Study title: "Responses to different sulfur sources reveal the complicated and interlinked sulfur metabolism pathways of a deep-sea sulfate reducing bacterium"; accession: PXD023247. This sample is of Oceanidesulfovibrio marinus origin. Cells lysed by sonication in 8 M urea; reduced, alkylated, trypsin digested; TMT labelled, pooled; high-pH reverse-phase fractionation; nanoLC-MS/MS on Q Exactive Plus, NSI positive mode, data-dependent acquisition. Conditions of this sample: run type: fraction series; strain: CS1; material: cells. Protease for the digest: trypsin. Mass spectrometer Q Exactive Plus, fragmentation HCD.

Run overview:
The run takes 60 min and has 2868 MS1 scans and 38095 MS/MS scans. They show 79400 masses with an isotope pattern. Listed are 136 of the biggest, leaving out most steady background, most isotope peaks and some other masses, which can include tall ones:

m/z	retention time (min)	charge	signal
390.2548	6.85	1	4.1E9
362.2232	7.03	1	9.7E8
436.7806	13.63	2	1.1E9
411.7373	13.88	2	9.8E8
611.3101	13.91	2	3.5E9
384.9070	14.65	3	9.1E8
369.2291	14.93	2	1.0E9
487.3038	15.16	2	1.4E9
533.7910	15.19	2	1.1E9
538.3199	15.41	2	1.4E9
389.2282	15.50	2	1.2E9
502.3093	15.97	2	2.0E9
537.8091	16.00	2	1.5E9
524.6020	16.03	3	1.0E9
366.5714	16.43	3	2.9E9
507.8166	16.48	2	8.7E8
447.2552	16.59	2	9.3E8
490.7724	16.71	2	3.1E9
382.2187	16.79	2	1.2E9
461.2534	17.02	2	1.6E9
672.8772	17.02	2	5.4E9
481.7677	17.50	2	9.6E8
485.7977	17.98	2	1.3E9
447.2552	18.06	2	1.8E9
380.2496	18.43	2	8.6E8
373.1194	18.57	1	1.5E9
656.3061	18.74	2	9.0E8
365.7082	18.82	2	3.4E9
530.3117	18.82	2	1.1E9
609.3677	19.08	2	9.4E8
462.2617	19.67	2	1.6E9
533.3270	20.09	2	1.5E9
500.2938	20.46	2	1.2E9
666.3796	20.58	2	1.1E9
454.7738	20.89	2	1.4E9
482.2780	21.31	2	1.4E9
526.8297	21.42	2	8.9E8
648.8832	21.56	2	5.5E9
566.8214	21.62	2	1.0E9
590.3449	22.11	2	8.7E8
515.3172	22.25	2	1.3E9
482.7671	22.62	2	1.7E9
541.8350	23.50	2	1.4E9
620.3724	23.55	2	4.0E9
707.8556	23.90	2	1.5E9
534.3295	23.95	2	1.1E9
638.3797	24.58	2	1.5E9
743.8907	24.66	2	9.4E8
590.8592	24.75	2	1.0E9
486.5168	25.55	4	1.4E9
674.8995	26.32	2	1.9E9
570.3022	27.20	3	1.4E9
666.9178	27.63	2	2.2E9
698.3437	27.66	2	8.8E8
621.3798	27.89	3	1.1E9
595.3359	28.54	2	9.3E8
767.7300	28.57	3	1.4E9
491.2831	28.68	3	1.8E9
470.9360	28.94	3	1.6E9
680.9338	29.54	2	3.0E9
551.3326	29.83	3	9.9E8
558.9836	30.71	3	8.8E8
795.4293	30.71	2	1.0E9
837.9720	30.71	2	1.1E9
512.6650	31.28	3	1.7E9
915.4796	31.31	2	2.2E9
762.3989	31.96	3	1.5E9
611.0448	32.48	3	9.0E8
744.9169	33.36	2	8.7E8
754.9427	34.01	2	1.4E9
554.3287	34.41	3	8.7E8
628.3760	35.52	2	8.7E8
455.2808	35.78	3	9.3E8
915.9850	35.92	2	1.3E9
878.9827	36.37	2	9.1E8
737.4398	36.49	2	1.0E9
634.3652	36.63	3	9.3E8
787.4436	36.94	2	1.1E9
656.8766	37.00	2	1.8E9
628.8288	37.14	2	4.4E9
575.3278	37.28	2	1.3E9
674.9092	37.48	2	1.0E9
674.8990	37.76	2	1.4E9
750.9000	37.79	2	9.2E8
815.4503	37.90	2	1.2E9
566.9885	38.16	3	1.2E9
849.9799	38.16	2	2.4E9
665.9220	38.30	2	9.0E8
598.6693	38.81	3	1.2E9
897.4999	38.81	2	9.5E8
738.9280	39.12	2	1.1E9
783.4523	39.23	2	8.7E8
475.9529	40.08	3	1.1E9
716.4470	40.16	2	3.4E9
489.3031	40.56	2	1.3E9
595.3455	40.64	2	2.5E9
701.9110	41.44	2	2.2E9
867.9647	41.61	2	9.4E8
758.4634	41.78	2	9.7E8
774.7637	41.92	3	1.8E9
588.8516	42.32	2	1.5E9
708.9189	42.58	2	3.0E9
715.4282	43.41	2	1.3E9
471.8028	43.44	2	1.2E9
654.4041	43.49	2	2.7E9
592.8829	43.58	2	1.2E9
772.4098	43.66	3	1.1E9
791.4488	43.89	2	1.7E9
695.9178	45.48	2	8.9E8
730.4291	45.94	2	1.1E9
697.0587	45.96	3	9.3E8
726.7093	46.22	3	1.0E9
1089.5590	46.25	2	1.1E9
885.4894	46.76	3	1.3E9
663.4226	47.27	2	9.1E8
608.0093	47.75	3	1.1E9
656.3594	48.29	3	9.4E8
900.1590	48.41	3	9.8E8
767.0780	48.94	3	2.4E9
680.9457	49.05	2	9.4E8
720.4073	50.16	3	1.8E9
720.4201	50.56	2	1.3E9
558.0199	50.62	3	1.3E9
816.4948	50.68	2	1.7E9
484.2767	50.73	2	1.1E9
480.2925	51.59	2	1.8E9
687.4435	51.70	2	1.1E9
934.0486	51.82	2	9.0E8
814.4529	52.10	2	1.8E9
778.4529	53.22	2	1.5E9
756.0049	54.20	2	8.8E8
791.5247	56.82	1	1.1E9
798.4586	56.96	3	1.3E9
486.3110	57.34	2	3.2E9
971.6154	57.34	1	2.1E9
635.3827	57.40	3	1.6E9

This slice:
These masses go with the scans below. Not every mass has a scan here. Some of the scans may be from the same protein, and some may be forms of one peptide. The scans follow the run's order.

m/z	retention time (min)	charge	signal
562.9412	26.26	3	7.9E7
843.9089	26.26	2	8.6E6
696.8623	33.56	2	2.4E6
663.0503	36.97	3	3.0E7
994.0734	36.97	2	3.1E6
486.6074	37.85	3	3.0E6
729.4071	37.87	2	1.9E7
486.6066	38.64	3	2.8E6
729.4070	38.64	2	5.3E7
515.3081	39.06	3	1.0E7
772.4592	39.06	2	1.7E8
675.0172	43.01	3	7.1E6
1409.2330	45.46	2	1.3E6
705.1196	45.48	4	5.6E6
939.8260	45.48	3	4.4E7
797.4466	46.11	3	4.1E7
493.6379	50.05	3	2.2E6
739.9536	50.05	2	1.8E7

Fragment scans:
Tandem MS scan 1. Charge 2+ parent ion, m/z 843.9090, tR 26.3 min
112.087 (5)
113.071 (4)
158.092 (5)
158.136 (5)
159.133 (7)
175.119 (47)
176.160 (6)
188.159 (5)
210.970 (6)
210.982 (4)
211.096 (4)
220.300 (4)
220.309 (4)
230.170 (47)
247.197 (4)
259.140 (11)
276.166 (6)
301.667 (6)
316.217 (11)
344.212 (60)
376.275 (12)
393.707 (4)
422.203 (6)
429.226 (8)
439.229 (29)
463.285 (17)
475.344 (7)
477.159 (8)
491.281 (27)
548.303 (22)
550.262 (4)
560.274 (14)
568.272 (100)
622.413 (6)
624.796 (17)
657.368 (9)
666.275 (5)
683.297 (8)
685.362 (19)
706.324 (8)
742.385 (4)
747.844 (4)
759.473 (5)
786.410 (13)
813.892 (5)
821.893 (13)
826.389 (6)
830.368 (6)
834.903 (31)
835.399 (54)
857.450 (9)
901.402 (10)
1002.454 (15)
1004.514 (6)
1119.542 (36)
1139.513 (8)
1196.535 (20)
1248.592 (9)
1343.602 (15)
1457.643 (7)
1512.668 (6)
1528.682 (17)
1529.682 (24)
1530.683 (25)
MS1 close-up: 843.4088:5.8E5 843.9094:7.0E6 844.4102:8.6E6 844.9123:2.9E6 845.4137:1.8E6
Labelled peaks: 112.087: imm. R-17, 158.092: y1-17, 175.119: y1, 230.170: cleaved tag, 259.140: y2-17, 276.166: y2, 316.217: a1, 344.212: b1, 422.203: y3-17, 429.226: b6^2, 439.229: y3, 463.285: a2, 491.281: b2, 548.303: b3, 550.262: y4-18, 560.274: b8^2, 568.272: y4, 624.796: b9^2, 657.368: a4, 666.275: y5-17, 683.297: y5, 685.362: b4, 706.324: b10^2, 747.844: b11-18^2, 786.410: b5, 830.368: y6, 834.903: p-18^2, 835.399: p-17^2, 857.450: b6, 901.402: y7, 1002.454: y8, 1004.514: b7, 1119.542: b8, 1139.513: y9, 1196.535: y10, 1248.592: b9, 1343.602: y11
Best hit: (+229.16)-NFGHTAFDEYTR (almost certain)

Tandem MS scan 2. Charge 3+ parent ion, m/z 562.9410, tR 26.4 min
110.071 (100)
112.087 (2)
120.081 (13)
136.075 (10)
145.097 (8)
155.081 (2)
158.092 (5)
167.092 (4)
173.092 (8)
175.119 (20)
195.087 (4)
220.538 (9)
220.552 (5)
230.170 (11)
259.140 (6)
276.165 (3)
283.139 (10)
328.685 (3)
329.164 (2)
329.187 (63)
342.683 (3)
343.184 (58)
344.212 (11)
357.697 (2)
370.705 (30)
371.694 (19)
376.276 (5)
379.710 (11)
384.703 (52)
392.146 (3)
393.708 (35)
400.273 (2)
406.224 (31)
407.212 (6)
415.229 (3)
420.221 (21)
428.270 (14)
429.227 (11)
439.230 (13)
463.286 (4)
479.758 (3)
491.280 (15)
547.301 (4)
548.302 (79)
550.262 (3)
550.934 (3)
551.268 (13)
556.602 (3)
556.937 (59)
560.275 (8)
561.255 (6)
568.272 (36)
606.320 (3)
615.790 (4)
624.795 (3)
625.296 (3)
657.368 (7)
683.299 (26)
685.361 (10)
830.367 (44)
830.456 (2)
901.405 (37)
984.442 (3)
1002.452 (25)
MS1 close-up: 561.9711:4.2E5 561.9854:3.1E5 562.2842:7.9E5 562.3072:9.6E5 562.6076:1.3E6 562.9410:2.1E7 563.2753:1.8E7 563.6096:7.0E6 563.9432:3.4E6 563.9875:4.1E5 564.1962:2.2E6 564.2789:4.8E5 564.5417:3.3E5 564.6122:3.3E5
Same neutral mass as scan 1, in a different charge state and at about the same time. Shared peaks include scan 1's y1, y2, y3, y4, y5, y6, y7 and y8.
Labelled peaks: 110.071: imm. H, 112.087: imm. R-17, 120.081: imm. F, 136.075: imm. Y, 145.097: internal TA-28, 155.081: internal TA-18, 158.092: y1-17, 167.092: internal GH-28, 173.092: internal TA, 175.119: y1, 195.087: internal GH, 230.170: cleaved tag, 259.140: y2-17, 276.165: y2, 343.184: b4^2, 344.212: b1, 384.703: b5-18^2, 392.146: internal FDE, 393.708: b5^2, 420.221: b6-18^2, 429.227: b6^2, 439.230: y3, 463.286: a2, 491.280: b2, 548.302: b3, 550.262: y4-18, 551.268: b8-18^2, 556.937: p-18^3, 560.275: b8^2, 561.255: y9-18^2, 568.272: y4, 615.790: b9-18^2, 624.795: b9^2, 625.296: b9^2 iso1, 657.368: a4, 683.299: y5, 685.361: b4, 830.367: y6, 901.405: y7, 984.442: y8-18, 1002.452: y8
Best hit: (+229.16)-NFGHTAFDEYTR (almost certain)

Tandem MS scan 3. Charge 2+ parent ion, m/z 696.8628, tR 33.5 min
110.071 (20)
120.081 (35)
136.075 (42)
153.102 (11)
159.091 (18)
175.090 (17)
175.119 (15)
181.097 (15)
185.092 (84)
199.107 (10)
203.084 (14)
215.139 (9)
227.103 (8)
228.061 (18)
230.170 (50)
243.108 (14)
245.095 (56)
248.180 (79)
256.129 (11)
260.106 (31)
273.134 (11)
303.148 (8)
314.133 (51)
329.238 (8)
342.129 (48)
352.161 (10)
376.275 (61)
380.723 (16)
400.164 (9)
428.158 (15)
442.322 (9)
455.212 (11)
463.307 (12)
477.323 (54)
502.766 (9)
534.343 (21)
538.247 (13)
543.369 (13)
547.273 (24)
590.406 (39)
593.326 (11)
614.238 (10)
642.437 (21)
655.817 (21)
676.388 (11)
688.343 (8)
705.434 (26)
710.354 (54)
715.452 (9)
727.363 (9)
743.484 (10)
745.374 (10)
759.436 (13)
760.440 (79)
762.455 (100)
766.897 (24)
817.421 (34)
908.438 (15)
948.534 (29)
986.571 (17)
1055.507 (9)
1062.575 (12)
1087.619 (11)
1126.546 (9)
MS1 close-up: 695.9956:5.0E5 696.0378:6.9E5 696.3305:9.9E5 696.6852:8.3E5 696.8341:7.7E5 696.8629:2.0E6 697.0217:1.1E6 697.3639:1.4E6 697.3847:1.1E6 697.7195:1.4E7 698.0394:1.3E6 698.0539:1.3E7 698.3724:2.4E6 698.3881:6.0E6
Labelled peaks: 159.091: imm. W, 175.090: a2, 203.084: b2, 230.170: cleaved tag, 243.108: internal GAN, 260.106: b3, 376.275: y1, 428.158: b5-17, 477.323: y2, 590.406: y3, 614.238: b6-17, 688.343: p-17^2, 705.434: y4, 762.455: y5, 948.534: y6, 1062.575: y7
Best hit: AMGANWGDLTK(+229.16) (almost certain)

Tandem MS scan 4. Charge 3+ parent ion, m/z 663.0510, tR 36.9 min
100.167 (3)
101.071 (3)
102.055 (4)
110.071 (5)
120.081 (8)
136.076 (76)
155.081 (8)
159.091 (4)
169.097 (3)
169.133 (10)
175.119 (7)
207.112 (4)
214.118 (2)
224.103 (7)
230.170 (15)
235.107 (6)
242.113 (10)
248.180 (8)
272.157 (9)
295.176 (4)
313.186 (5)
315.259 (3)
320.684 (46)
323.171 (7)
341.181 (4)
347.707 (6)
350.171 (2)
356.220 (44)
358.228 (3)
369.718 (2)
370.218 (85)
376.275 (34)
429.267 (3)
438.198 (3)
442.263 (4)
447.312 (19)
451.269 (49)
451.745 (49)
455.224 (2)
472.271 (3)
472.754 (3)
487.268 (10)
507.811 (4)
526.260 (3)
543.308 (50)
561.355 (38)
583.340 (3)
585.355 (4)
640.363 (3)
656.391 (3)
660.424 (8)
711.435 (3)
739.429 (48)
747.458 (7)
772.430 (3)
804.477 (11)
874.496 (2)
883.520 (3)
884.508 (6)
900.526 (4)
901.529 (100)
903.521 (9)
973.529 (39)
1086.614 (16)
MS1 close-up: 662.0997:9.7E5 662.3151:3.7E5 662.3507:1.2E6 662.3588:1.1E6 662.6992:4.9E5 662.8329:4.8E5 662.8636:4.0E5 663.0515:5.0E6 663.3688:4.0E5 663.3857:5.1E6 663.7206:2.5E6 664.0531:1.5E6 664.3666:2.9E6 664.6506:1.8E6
Labelled peaks: 101.071: imm. Q, 136.076: imm. Y, 155.081: internal PG, 207.112: internal YA-28, 214.118: internal VN, 224.103: internal PGS-18, 230.170: cleaved tag, 235.107: internal YA, 242.113: internal PGS, 341.181: internal PGSV, 358.228: b1, 376.275: y1, 429.267: b2, 442.263: y7-18^2, 447.312: y2, 451.269: y7^2, 455.224: internal PGSVN, 507.811: y8^2, 526.260: internal PGSVNA, 543.308: b3, 561.355: y3, 640.363: b4, 660.424: y4, 711.435: a5, 739.429: b5, 747.458: y5, 804.477: y6, 883.520: y7-18, 884.508: y7-17, 901.529: y7, 973.529: b7, 1086.614: b8
Best hit: (+229.16)-QANPVYALPGSVNAK(+229.16) (almost certain)

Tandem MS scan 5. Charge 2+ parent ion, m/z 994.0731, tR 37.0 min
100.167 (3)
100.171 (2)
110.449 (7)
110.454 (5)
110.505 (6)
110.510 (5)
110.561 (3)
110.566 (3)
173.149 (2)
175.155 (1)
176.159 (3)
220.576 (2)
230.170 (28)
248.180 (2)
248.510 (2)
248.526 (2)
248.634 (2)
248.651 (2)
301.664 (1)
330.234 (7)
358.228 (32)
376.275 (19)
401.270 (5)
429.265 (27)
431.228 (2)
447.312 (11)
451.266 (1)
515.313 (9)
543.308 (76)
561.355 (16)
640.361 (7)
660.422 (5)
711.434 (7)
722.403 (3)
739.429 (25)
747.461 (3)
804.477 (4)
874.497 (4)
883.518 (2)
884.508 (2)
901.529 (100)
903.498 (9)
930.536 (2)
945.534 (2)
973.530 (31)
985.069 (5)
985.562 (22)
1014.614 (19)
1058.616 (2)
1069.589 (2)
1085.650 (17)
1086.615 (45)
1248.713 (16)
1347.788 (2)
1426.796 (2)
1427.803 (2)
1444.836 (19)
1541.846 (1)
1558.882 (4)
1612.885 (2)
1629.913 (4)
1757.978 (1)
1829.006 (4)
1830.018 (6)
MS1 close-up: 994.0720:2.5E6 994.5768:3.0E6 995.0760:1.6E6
The same neutral mass as scan 4, at another charge and at about the same time. Recurring here: that scan's y1, y2, y3, y4, y5, y6, y7 and y7^2.
Labelled peaks: 230.170: cleaved tag, 330.234: a1, 358.228: b1, 376.275: y1, 401.270: a2, 429.265: b2, 431.228: internal PVYA, 447.312: y2, 451.266: y7^2, 515.313: a3, 543.308: b3, 561.355: y3, 640.361: b4, 660.422: y4, 711.434: a5, 722.403: b5-17, 739.429: b5, 747.461: y5, 804.477: y6, 883.518: y7-18, 884.508: y7-17, 901.529: y7, 945.534: a7, 973.530: b7, 985.069: p-18^2, 985.562: p-17^2, 1014.614: y8, 1058.616: a8, 1069.589: b8-17, 1085.650: y9, 1086.615: b8, 1248.713: y10, 1347.788: y11, 1426.796: b12, 1427.803: y12-17, 1444.836: y12, 1541.846: y13-17, 1558.882: y13, 1612.885: y14-17, 1629.913: y14
Best hit: (+229.16)-QANPVYALPGSVNAK(+229.16) (almost certain)

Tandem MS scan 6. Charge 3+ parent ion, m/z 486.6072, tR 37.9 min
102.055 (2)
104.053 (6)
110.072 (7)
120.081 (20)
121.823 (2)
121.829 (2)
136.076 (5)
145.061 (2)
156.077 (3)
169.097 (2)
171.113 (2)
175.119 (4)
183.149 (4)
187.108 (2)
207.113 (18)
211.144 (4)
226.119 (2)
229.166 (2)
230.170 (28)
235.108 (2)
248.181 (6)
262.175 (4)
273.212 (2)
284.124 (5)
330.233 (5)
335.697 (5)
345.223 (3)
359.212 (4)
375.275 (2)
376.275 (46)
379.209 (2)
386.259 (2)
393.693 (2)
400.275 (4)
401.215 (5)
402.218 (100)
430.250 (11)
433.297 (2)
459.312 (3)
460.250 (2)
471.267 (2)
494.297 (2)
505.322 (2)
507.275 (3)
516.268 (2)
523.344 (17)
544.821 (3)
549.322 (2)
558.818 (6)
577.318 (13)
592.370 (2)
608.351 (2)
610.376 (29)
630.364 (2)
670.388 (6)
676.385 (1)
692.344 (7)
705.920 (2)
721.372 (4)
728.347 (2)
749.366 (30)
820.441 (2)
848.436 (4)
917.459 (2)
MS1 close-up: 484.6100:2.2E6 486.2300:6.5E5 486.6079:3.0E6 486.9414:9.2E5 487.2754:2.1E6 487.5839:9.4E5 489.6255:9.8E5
Labelled peaks: 102.055: imm. E, 120.081: imm. F, 169.097: internal VS-18, 187.108: internal VS, 207.113: internal SF-28, 230.170: cleaved tag, 235.108: internal SF, 262.175: y2^2, 359.212: b1, 376.275: y1, 430.250: b2, 523.344: y2, 549.322: a3, 577.318: b3, 592.370: y3-18, 610.376: y3, 692.344: b4, 721.372: a5, 749.366: b5, 820.441: a6, 848.436: b6, 917.459: b7-18
Best hit: (+229.16)-EAFN(+0.98)GVSFK(+229.16) (almost certain)

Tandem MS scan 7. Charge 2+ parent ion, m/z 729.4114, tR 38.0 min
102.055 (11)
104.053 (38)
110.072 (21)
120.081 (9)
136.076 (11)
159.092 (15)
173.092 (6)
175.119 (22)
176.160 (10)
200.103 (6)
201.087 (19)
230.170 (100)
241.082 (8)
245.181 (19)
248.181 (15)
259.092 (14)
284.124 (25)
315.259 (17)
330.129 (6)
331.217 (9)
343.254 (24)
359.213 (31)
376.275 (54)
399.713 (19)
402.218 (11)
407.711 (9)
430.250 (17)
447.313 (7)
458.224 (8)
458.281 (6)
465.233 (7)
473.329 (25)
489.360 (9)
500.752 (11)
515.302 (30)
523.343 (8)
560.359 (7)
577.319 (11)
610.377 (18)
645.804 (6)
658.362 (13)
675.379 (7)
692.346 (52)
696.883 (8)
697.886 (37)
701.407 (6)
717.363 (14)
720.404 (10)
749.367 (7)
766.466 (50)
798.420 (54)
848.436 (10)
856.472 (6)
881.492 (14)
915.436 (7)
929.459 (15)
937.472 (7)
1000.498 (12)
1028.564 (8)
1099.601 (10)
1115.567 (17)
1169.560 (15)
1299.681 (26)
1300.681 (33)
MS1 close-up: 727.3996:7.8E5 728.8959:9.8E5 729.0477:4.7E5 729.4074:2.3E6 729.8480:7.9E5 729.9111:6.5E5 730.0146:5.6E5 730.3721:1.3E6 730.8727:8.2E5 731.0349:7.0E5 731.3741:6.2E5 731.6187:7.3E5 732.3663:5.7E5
The same neutral mass as scan 6, in a different charge state and at about the same time. Shared peaks include scan 6's b2, b3, b4, b5, b6, y1, y2 and y3.
Labelled peaks: 102.055: imm. E, 120.081: imm. F, 230.170: cleaved tag, 331.217: a1, 359.213: b1, 376.275: y1, 430.250: b2, 523.343: y2, 577.319: b3, 610.377: y3, 692.346: b4, 720.404: p-18^2, 749.367: b5, 766.466: y5, 848.436: b6, 881.492: y6, 1028.564: y7, 1099.601: y8
Best hit: (+229.16)-EAFN(+0.98)GVSFK(+229.16) (highly likely)

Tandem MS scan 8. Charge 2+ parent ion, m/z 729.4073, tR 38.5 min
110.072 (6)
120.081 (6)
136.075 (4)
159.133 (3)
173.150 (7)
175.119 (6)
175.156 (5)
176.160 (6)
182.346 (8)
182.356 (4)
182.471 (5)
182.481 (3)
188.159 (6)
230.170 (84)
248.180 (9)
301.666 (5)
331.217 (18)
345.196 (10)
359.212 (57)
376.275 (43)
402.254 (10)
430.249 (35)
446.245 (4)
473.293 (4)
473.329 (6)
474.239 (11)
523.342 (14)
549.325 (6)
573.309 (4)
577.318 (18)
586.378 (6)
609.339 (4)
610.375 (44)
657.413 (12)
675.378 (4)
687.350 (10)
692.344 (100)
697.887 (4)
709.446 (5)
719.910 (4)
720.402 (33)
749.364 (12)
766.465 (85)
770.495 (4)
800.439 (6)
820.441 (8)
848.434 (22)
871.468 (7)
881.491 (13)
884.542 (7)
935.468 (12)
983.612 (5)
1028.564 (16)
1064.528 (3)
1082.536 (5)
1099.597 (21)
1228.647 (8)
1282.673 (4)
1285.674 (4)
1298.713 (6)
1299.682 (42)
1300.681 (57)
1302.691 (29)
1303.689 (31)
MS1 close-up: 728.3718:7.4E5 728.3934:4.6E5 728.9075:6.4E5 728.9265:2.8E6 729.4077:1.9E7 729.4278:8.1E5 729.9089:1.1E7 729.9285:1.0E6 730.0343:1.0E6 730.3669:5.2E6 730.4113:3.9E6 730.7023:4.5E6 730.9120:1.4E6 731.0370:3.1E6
Same neutral mass as scan 6, in a different charge state. Shared peaks include that scan's b2, b3, b4, b5, b6, y1, y2 and y3.
Labelled peaks: 120.081: imm. F, 230.170: cleaved tag, 331.217: a1, 359.212: b1, 376.275: y1, 402.254: a2, 430.249: b2, 523.342: y2, 549.325: a3, 577.318: b3, 610.375: y3, 692.344: b4, 709.446: y4, 720.402: p-18^2, 749.364: b5, 766.465: y5, 820.441: a6, 848.434: b6, 881.491: y6, 935.468: b7, 1028.564: y7, 1064.528: b8-18, 1082.536: b8, 1099.597: y8
Best hit: (+229.16)-EAFN(+0.98)GVSFK(+229.16) (almost certain)

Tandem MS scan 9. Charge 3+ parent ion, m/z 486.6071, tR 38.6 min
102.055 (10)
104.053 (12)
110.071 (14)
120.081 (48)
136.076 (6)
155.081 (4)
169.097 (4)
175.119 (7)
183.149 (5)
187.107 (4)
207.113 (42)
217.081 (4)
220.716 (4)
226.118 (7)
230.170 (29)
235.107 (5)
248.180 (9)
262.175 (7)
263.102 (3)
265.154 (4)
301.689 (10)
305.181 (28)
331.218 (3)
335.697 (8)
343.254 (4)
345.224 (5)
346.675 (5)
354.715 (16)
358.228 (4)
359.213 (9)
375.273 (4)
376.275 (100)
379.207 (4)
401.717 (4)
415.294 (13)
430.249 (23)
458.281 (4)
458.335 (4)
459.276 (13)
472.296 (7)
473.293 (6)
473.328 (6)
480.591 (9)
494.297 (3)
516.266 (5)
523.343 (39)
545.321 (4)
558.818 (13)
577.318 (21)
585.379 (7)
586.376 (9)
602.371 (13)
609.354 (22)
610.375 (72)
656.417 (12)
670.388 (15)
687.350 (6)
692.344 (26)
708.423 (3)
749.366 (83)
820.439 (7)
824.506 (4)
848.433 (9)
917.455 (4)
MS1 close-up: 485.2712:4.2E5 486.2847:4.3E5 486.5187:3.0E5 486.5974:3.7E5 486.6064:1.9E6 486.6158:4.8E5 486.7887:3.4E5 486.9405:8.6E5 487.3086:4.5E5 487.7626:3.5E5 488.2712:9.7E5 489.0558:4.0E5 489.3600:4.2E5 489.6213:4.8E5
The same precursor as scan 6. The peaks in common include scan 6's b3, b4, b5, b6, y1, y2, y2^2 and y3.
Labelled peaks: 102.055: imm. E, 120.081: imm. F, 169.097: internal VS-18, 187.107: internal VS, 207.113: internal SF-28, 230.170: cleaved tag, 235.107: internal SF, 262.175: y2^2, 263.102: internal FN(+0.98), 331.218: a1, 359.213: b1, 376.275: y1, 430.249: b2, 523.343: y2, 577.318: b3, 610.375: y3, 692.344: b4, 749.366: b5, 820.439: a6, 848.433: b6, 917.455: b7-18
Best hit: (+229.16)-EAFN(+0.98)GVSFK(+229.16) (almost certain)

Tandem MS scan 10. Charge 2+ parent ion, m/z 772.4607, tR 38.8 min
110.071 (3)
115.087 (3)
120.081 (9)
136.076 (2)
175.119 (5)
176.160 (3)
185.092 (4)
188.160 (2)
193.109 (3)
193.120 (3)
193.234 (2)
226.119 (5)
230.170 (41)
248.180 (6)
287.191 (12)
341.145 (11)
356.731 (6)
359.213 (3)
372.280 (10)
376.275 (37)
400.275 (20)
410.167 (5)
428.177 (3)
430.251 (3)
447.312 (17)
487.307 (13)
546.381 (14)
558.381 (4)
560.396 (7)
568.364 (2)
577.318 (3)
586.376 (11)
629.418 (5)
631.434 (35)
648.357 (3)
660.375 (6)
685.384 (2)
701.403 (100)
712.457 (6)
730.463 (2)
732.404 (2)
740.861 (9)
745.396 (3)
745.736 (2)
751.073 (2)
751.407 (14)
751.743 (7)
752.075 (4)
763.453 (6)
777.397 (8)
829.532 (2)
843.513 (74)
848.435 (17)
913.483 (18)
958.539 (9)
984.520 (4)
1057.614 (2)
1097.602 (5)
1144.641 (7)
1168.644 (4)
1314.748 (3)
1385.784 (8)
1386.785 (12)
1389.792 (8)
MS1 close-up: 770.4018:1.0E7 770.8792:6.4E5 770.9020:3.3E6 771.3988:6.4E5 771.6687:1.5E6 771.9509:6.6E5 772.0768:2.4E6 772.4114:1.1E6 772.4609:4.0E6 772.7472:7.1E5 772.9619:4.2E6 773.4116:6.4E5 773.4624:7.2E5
Labelled peaks: 230.170: cleaved tag, 287.191: b1, 372.280: a2, 376.275: y1, 400.275: b2, 447.312: y2, 487.307: b3, 558.381: a4, 560.396: y3, 568.364: b4-18, 586.376: b4, 631.434: y4, 701.403: b5, 763.453: p-18^2, 843.513: y6, 913.483: b7, 958.539: y7, 984.520: b8, 1057.614: y8, 1097.602: b9, 1144.641: y9, 1168.644: b10
Best hit: (+229.16)-GISVDPDALAK(+229.16) (almost certain)

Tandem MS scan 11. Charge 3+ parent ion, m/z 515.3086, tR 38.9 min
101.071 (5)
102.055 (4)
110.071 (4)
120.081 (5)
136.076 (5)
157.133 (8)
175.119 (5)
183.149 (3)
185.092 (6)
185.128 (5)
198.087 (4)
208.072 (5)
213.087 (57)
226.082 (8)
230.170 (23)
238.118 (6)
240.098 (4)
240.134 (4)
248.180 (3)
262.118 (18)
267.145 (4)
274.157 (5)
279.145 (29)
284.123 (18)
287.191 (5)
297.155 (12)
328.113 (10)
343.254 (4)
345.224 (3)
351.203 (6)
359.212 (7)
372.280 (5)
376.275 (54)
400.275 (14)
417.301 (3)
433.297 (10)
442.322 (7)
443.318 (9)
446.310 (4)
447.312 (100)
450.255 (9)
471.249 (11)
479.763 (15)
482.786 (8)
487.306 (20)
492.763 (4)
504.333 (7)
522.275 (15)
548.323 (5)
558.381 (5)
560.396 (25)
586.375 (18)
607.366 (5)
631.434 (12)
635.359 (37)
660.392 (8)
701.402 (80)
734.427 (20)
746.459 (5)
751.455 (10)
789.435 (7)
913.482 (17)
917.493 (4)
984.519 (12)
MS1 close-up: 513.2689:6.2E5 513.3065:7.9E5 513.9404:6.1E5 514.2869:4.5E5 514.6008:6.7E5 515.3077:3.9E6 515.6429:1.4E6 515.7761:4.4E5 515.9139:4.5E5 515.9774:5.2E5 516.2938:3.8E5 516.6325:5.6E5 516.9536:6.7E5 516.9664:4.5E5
The same neutral mass as scan 10, at another charge and at about the same time. The peaks in common include that scan's b4, b5, b7, b8, y1, y2, y3 and y4.
Labelled peaks: 157.133: internal AL-28, 185.092: internal DP-28, 185.128: internal AL, 213.087: internal DP, 230.170: cleaved tag, 284.123: internal PDA, 287.191: b1, 328.113: internal DPD, 372.280: a2, 376.275: y1, 400.275: b2, 447.312: y2, 487.306: b3, 558.381: a4, 560.396: y3, 586.375: b4, 631.434: y4, 701.402: b5, 746.459: y5, 913.482: b7, 984.519: b8
Best hit: (+229.16)-GISVDPDALAK(+229.16) (almost certain)

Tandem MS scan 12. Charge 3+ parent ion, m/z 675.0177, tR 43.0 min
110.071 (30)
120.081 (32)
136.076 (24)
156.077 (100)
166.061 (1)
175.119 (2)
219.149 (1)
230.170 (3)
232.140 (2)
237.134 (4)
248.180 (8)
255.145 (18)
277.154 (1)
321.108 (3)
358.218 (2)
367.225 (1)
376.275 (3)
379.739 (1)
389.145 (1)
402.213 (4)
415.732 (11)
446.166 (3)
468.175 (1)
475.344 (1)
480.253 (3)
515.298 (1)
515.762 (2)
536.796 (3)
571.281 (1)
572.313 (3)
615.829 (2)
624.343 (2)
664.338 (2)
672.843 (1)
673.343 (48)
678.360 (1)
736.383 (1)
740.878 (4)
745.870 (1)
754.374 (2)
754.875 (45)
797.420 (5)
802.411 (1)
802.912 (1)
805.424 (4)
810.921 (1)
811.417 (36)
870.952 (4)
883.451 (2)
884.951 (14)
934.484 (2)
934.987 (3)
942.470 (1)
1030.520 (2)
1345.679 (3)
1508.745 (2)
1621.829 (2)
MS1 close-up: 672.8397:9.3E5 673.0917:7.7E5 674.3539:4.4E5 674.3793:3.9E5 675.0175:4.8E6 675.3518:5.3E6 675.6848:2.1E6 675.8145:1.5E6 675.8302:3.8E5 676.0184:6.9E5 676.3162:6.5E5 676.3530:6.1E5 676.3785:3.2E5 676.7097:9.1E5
Labelled peaks: 110.071: imm. H, 120.081: imm. F, 136.076: imm. Y, 156.077: y1, 230.170: cleaved tag, 237.134: y2-18, 255.145: y2, 277.154: internal YL, 358.218: b4^2, 402.213: y3, 415.732: b5^2, 480.253: b6^2, 515.298: y4, 536.796: b7^2, 572.313: b8^2, 615.829: b9^2, 664.338: b10-18^2, 673.343: b10^2, 678.360: y5, 745.870: b11-18^2, 754.875: b11^2, 802.411: b12-18^2, 802.912: b12-18^2 iso1, 811.417: b12^2, 884.951: b13^2, 934.484: b14^2, 934.987: b14^2 iso1, 942.470: b6-17, 1345.679: b10, 1508.745: b11, 1621.829: b12
Best hit: (+229.16)-TIRDDELASDYLFVH (almost certain)

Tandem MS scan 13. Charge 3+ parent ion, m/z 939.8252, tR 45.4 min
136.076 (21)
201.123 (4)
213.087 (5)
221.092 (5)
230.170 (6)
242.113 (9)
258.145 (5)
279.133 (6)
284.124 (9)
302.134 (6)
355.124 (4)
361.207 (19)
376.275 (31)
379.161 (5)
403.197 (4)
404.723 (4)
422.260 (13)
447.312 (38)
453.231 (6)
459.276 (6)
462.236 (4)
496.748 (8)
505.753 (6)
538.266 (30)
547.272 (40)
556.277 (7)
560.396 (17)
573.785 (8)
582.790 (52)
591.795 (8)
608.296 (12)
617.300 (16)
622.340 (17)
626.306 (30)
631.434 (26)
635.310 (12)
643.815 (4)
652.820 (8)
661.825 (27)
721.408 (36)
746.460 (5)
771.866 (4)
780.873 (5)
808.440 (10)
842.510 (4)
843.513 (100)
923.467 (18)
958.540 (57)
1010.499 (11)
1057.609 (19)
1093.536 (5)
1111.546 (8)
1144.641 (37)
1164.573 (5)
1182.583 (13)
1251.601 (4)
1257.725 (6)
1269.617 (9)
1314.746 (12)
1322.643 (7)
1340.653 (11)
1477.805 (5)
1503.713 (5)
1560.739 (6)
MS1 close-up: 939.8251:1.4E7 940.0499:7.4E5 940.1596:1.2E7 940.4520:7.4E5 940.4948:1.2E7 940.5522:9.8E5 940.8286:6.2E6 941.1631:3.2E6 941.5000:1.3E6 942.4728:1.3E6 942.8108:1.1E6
Against scan 10, the neutral mass is about 1273.55 Da heavier. The peaks in common include that scan's y1, y2, y3, y4, y6, y7, y8 and y9. Moved by the same mass: scan 10's b1 to 1560.739 (b14 here).
Labelled peaks: 136.076: imm. Y, 201.123: internal IS, 213.087: internal DP, 221.092: internal YG, 230.170: cleaved tag, 258.145: internal GIS, 284.124: internal PDA, 302.134: internal VSD, 376.275: y1, 379.161: internal SAYG, 422.260: y6^2, 447.312: y2, 459.276: b3, 560.396: y3, 622.340: b4, 631.434: y4, 721.408: b5, 746.460: y5, 808.440: b6, 843.513: y6, 923.467: b7, 958.540: y7, 1010.499: b8, 1057.609: y8, 1093.536: b9-18, 1111.546: b9, 1144.641: y9, 1164.573: b10-18, 1182.583: b10, 1251.601: b11-18, 1257.725: y10, 1269.617: b11, 1314.746: y11, 1322.643: b12-18, 1340.653: b12, 1477.805: y12, 1503.713: b13, 1560.739: b14
Best hit: (+229.16)-GATYVSDSTASAYGISVDPDALAK(+229.16) (almost certain)

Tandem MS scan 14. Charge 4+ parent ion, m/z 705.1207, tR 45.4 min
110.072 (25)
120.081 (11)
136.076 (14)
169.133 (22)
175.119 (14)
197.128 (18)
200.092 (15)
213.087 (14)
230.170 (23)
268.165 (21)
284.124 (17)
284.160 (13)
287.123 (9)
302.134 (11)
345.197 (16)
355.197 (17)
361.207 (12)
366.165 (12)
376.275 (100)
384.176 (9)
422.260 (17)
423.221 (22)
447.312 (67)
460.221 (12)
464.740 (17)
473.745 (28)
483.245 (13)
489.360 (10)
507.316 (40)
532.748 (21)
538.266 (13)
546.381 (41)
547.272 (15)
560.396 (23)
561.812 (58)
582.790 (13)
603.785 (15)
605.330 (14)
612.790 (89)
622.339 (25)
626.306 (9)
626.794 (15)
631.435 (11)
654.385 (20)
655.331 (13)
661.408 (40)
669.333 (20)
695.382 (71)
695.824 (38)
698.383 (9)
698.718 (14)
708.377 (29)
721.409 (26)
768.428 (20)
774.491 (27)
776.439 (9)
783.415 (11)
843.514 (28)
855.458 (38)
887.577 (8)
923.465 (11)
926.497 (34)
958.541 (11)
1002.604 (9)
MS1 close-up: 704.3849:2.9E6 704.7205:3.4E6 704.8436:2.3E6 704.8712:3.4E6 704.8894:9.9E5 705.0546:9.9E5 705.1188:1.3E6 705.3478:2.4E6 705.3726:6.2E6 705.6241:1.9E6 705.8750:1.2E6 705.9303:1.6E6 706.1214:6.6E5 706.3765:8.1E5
Same neutral mass as scan 13, at another charge and at about the same time. Recurring here: scan 13's b7, y1, y2, y3, y4, y6, y6^2 and y7.
Labelled peaks: 136.076: imm. Y, 230.170: cleaved tag, 284.124: internal PDA, 302.134: internal VSD, 376.275: y1, 422.260: y6^2, 447.312: y2, 560.396: y3, 622.339: b4, 631.435: y4, 721.409: b5, 843.514: y6, 923.465: b7, 958.541: y7
Best hit: (+229.16)-GATYVSDSTASAYGISVDPDALAK(+229.16) (highly likely)

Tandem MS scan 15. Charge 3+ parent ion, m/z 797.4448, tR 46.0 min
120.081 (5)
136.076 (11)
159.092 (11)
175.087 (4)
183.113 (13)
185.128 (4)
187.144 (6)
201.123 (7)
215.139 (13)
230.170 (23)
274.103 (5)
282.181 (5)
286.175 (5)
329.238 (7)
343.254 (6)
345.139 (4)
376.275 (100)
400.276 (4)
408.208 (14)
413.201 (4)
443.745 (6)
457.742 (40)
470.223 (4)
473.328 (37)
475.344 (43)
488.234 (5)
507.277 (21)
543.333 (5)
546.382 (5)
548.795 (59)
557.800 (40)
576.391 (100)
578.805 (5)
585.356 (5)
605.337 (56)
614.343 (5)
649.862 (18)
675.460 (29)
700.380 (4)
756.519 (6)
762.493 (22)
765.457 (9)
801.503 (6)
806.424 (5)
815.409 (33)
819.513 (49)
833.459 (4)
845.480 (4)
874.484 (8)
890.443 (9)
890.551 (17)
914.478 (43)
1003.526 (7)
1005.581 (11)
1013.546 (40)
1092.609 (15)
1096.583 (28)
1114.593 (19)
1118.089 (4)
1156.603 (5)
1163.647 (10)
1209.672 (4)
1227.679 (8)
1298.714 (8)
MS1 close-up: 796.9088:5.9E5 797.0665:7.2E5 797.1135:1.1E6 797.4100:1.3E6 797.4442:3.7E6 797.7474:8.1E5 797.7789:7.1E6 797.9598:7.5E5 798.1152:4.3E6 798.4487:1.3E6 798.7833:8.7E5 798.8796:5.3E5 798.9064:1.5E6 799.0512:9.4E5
Labelled peaks: 183.113: internal VT-18, 185.128: internal LA, 187.144: internal TL-28, 201.123: internal VT, 215.139: internal TL, 230.170: cleaved tag, 274.103: internal ASD, 286.175: internal TLA, 345.139: internal ASDA, 376.275: y1, 400.276: b2, 475.344: y2, 576.391: y3, 585.356: b4, 675.460: y4, 700.380: b5, 762.493: y5, 801.503: y6-18, 815.409: b6, 819.513: y6, 890.551: y7, 914.478: b7, 1005.581: y8, 1013.546: b8, 1092.609: y9, 1096.583: b9-18, 1114.593: b9, 1163.647: y10, 1209.672: b10-18, 1227.679: b10, 1298.714: b11
Best hit: (+229.16)-GLGQDDVVTLASDAGSVTVK(+229.16) (almost certain)

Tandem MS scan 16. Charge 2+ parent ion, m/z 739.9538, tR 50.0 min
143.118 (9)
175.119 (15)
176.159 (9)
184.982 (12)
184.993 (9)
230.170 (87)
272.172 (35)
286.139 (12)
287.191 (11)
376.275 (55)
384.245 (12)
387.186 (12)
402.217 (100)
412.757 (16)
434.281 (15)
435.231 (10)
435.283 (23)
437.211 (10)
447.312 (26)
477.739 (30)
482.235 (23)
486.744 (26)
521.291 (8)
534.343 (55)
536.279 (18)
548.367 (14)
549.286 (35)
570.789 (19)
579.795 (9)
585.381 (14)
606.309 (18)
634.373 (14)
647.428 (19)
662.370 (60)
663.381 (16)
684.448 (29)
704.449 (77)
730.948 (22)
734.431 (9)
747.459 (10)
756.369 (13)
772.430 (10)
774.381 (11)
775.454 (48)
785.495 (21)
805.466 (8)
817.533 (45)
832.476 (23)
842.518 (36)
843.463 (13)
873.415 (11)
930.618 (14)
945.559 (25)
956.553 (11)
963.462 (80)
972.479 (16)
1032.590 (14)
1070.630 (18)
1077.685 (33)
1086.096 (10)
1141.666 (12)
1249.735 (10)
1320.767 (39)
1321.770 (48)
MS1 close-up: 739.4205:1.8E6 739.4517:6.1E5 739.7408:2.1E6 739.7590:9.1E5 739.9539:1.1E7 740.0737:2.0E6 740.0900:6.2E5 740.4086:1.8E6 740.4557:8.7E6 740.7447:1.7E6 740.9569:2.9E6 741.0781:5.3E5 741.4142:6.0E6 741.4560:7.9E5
Labelled peaks: 230.170: cleaved tag, 287.191: b1, 376.275: y1, 402.217: b2, 447.312: y2, 521.291: a3, 534.343: y3, 549.286: b3, 634.373: a4, 647.428: y4, 662.370: b4, 704.449: y5, 730.948: p-18^2, 747.459: a5, 775.454: b5, 817.533: y6, 832.476: b6, 930.618: y7, 945.559: b7, 1032.590: b8, 1077.685: y8
Best hit: (+229.16)-GDFLLGLSAK(+229.16) (almost certain)

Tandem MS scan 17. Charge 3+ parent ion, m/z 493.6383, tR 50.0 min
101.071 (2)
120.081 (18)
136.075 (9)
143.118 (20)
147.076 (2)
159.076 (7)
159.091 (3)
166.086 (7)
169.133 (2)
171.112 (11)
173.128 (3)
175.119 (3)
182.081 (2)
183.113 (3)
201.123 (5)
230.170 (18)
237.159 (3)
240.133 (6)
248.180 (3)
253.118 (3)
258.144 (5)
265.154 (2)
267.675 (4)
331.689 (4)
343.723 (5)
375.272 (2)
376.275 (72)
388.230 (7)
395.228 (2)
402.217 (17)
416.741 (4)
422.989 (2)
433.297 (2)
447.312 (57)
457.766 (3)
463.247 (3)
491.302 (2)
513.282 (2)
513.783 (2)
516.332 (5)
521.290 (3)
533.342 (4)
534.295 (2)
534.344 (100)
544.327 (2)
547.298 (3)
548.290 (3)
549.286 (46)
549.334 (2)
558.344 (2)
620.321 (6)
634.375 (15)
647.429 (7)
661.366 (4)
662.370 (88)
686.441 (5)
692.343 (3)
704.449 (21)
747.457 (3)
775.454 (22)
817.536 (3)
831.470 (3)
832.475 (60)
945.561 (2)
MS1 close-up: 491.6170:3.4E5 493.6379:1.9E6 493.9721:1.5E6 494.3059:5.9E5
The same neutral mass as scan 16, in a different charge state and at about the same time. The peaks in common include that scan's b6, b7, y1, y2, y3, y4, y5 and y6.
Labelled peaks: 120.081: imm. F, 143.118: internal LG-28, 159.076: internal SA, 171.112: internal LG, 173.128: internal LS-28, 183.113: internal LS-18, 201.123: internal LS, 230.170: cleaved tag, 240.133: internal GLS-18, 258.144: internal GLS, 267.675: y3^2, 343.723: y5-18^2, 376.275: y1, 402.217: b2, 447.312: y2, 516.332: y3-18, 521.290: a3, 534.344: y3, 549.286: b3, 634.375: a4, 647.429: y4, 662.370: b4, 686.441: y5-18, 704.449: y5, 747.457: a5, 775.454: b5, 817.536: y6, 832.475: b6, 945.561: b7
Best hit: (+229.16)-GDFLLGLSAK(+229.16) (almost certain)

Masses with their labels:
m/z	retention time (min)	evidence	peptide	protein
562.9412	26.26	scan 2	(+229.16)-NFGHTAFDEYTR	Molybdopterin oxidoreductase (A0A6P1ZMU5)
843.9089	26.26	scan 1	(+229.16)-NFGHTAFDEYTR	Molybdopterin oxidoreductase (A0A6P1ZMU5)
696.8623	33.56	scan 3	AMGANWGDLTK(+229.16)	Molybdopterin oxidoreductase (A0A6P1ZMU5)
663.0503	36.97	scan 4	(+229.16)-QANPVYALPGSVNAK(+229.16)	Molybdopterin oxidoreductase (A0A6P1ZMU5)
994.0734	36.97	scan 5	(+229.16)-QANPVYALPGSVNAK(+229.16)	Molybdopterin oxidoreductase (A0A6P1ZMU5)
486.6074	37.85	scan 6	(+229.16)-EAFN(+0.98)GVSFK(+229.16)	Molybdopterin oxidoreductase (A0A6P1ZMU5)
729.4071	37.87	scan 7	(+229.16)-EAFN(+0.98)GVSFK(+229.16)	Molybdopterin oxidoreductase (A0A6P1ZMU5)
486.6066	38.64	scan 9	(+229.16)-EAFN(+0.98)GVSFK(+229.16)	Molybdopterin oxidoreductase (A0A6P1ZMU5)
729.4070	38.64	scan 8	(+229.16)-EAFN(+0.98)GVSFK(+229.16)	Molybdopterin oxidoreductase (A0A6P1ZMU5)
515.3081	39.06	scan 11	(+229.16)-GISVDPDALAK(+229.16)	Molybdopterin oxidoreductase (A0A6P1ZMU5)
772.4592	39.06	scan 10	(+229.16)-GISVDPDALAK(+229.16)	Molybdopterin oxidoreductase (A0A6P1ZMU5)
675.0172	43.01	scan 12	(+229.16)-TIRDDELASDYLFVH	Molybdopterin oxidoreductase (A0A6P1ZMU5)
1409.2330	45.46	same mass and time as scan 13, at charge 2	(+229.16)-GATYVSDSTASAYGISVDPDALAK(+229.16)	Molybdopterin oxidoreductase (A0A6P1ZMU5)
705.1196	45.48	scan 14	(+229.16)-GATYVSDSTASAYGISVDPDALAK(+229.16)	Molybdopterin oxidoreductase (A0A6P1ZMU5)
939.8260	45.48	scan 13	(+229.16)-GATYVSDSTASAYGISVDPDALAK(+229.16)	Molybdopterin oxidoreductase (A0A6P1ZMU5)
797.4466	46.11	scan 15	(+229.16)-GLGQDDVVTLASDAGSVTVK(+229.16)	Molybdopterin oxidoreductase (A0A6P1ZMU5)
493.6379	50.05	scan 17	(+229.16)-GDFLLGLSAK(+229.16)	Molybdopterin oxidoreductase (A0A6P1ZMU5)
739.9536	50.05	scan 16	(+229.16)-GDFLLGLSAK(+229.16)	Molybdopterin oxidoreductase (A0A6P1ZMU5)

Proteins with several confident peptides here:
- Scans 1, 2, 3, 4, 5, 6, 7, 8, 9, 10, 11, 12, 13, 14, 15, 16 and 17: 9 peptides of Molybdopterin oxidoreductase (DQK91_01690, A0A6P1ZMU5). These scans cover residues 398-421, 479-488, 508-542, 576-590, 600-619 and 636-647 of its 680 residues.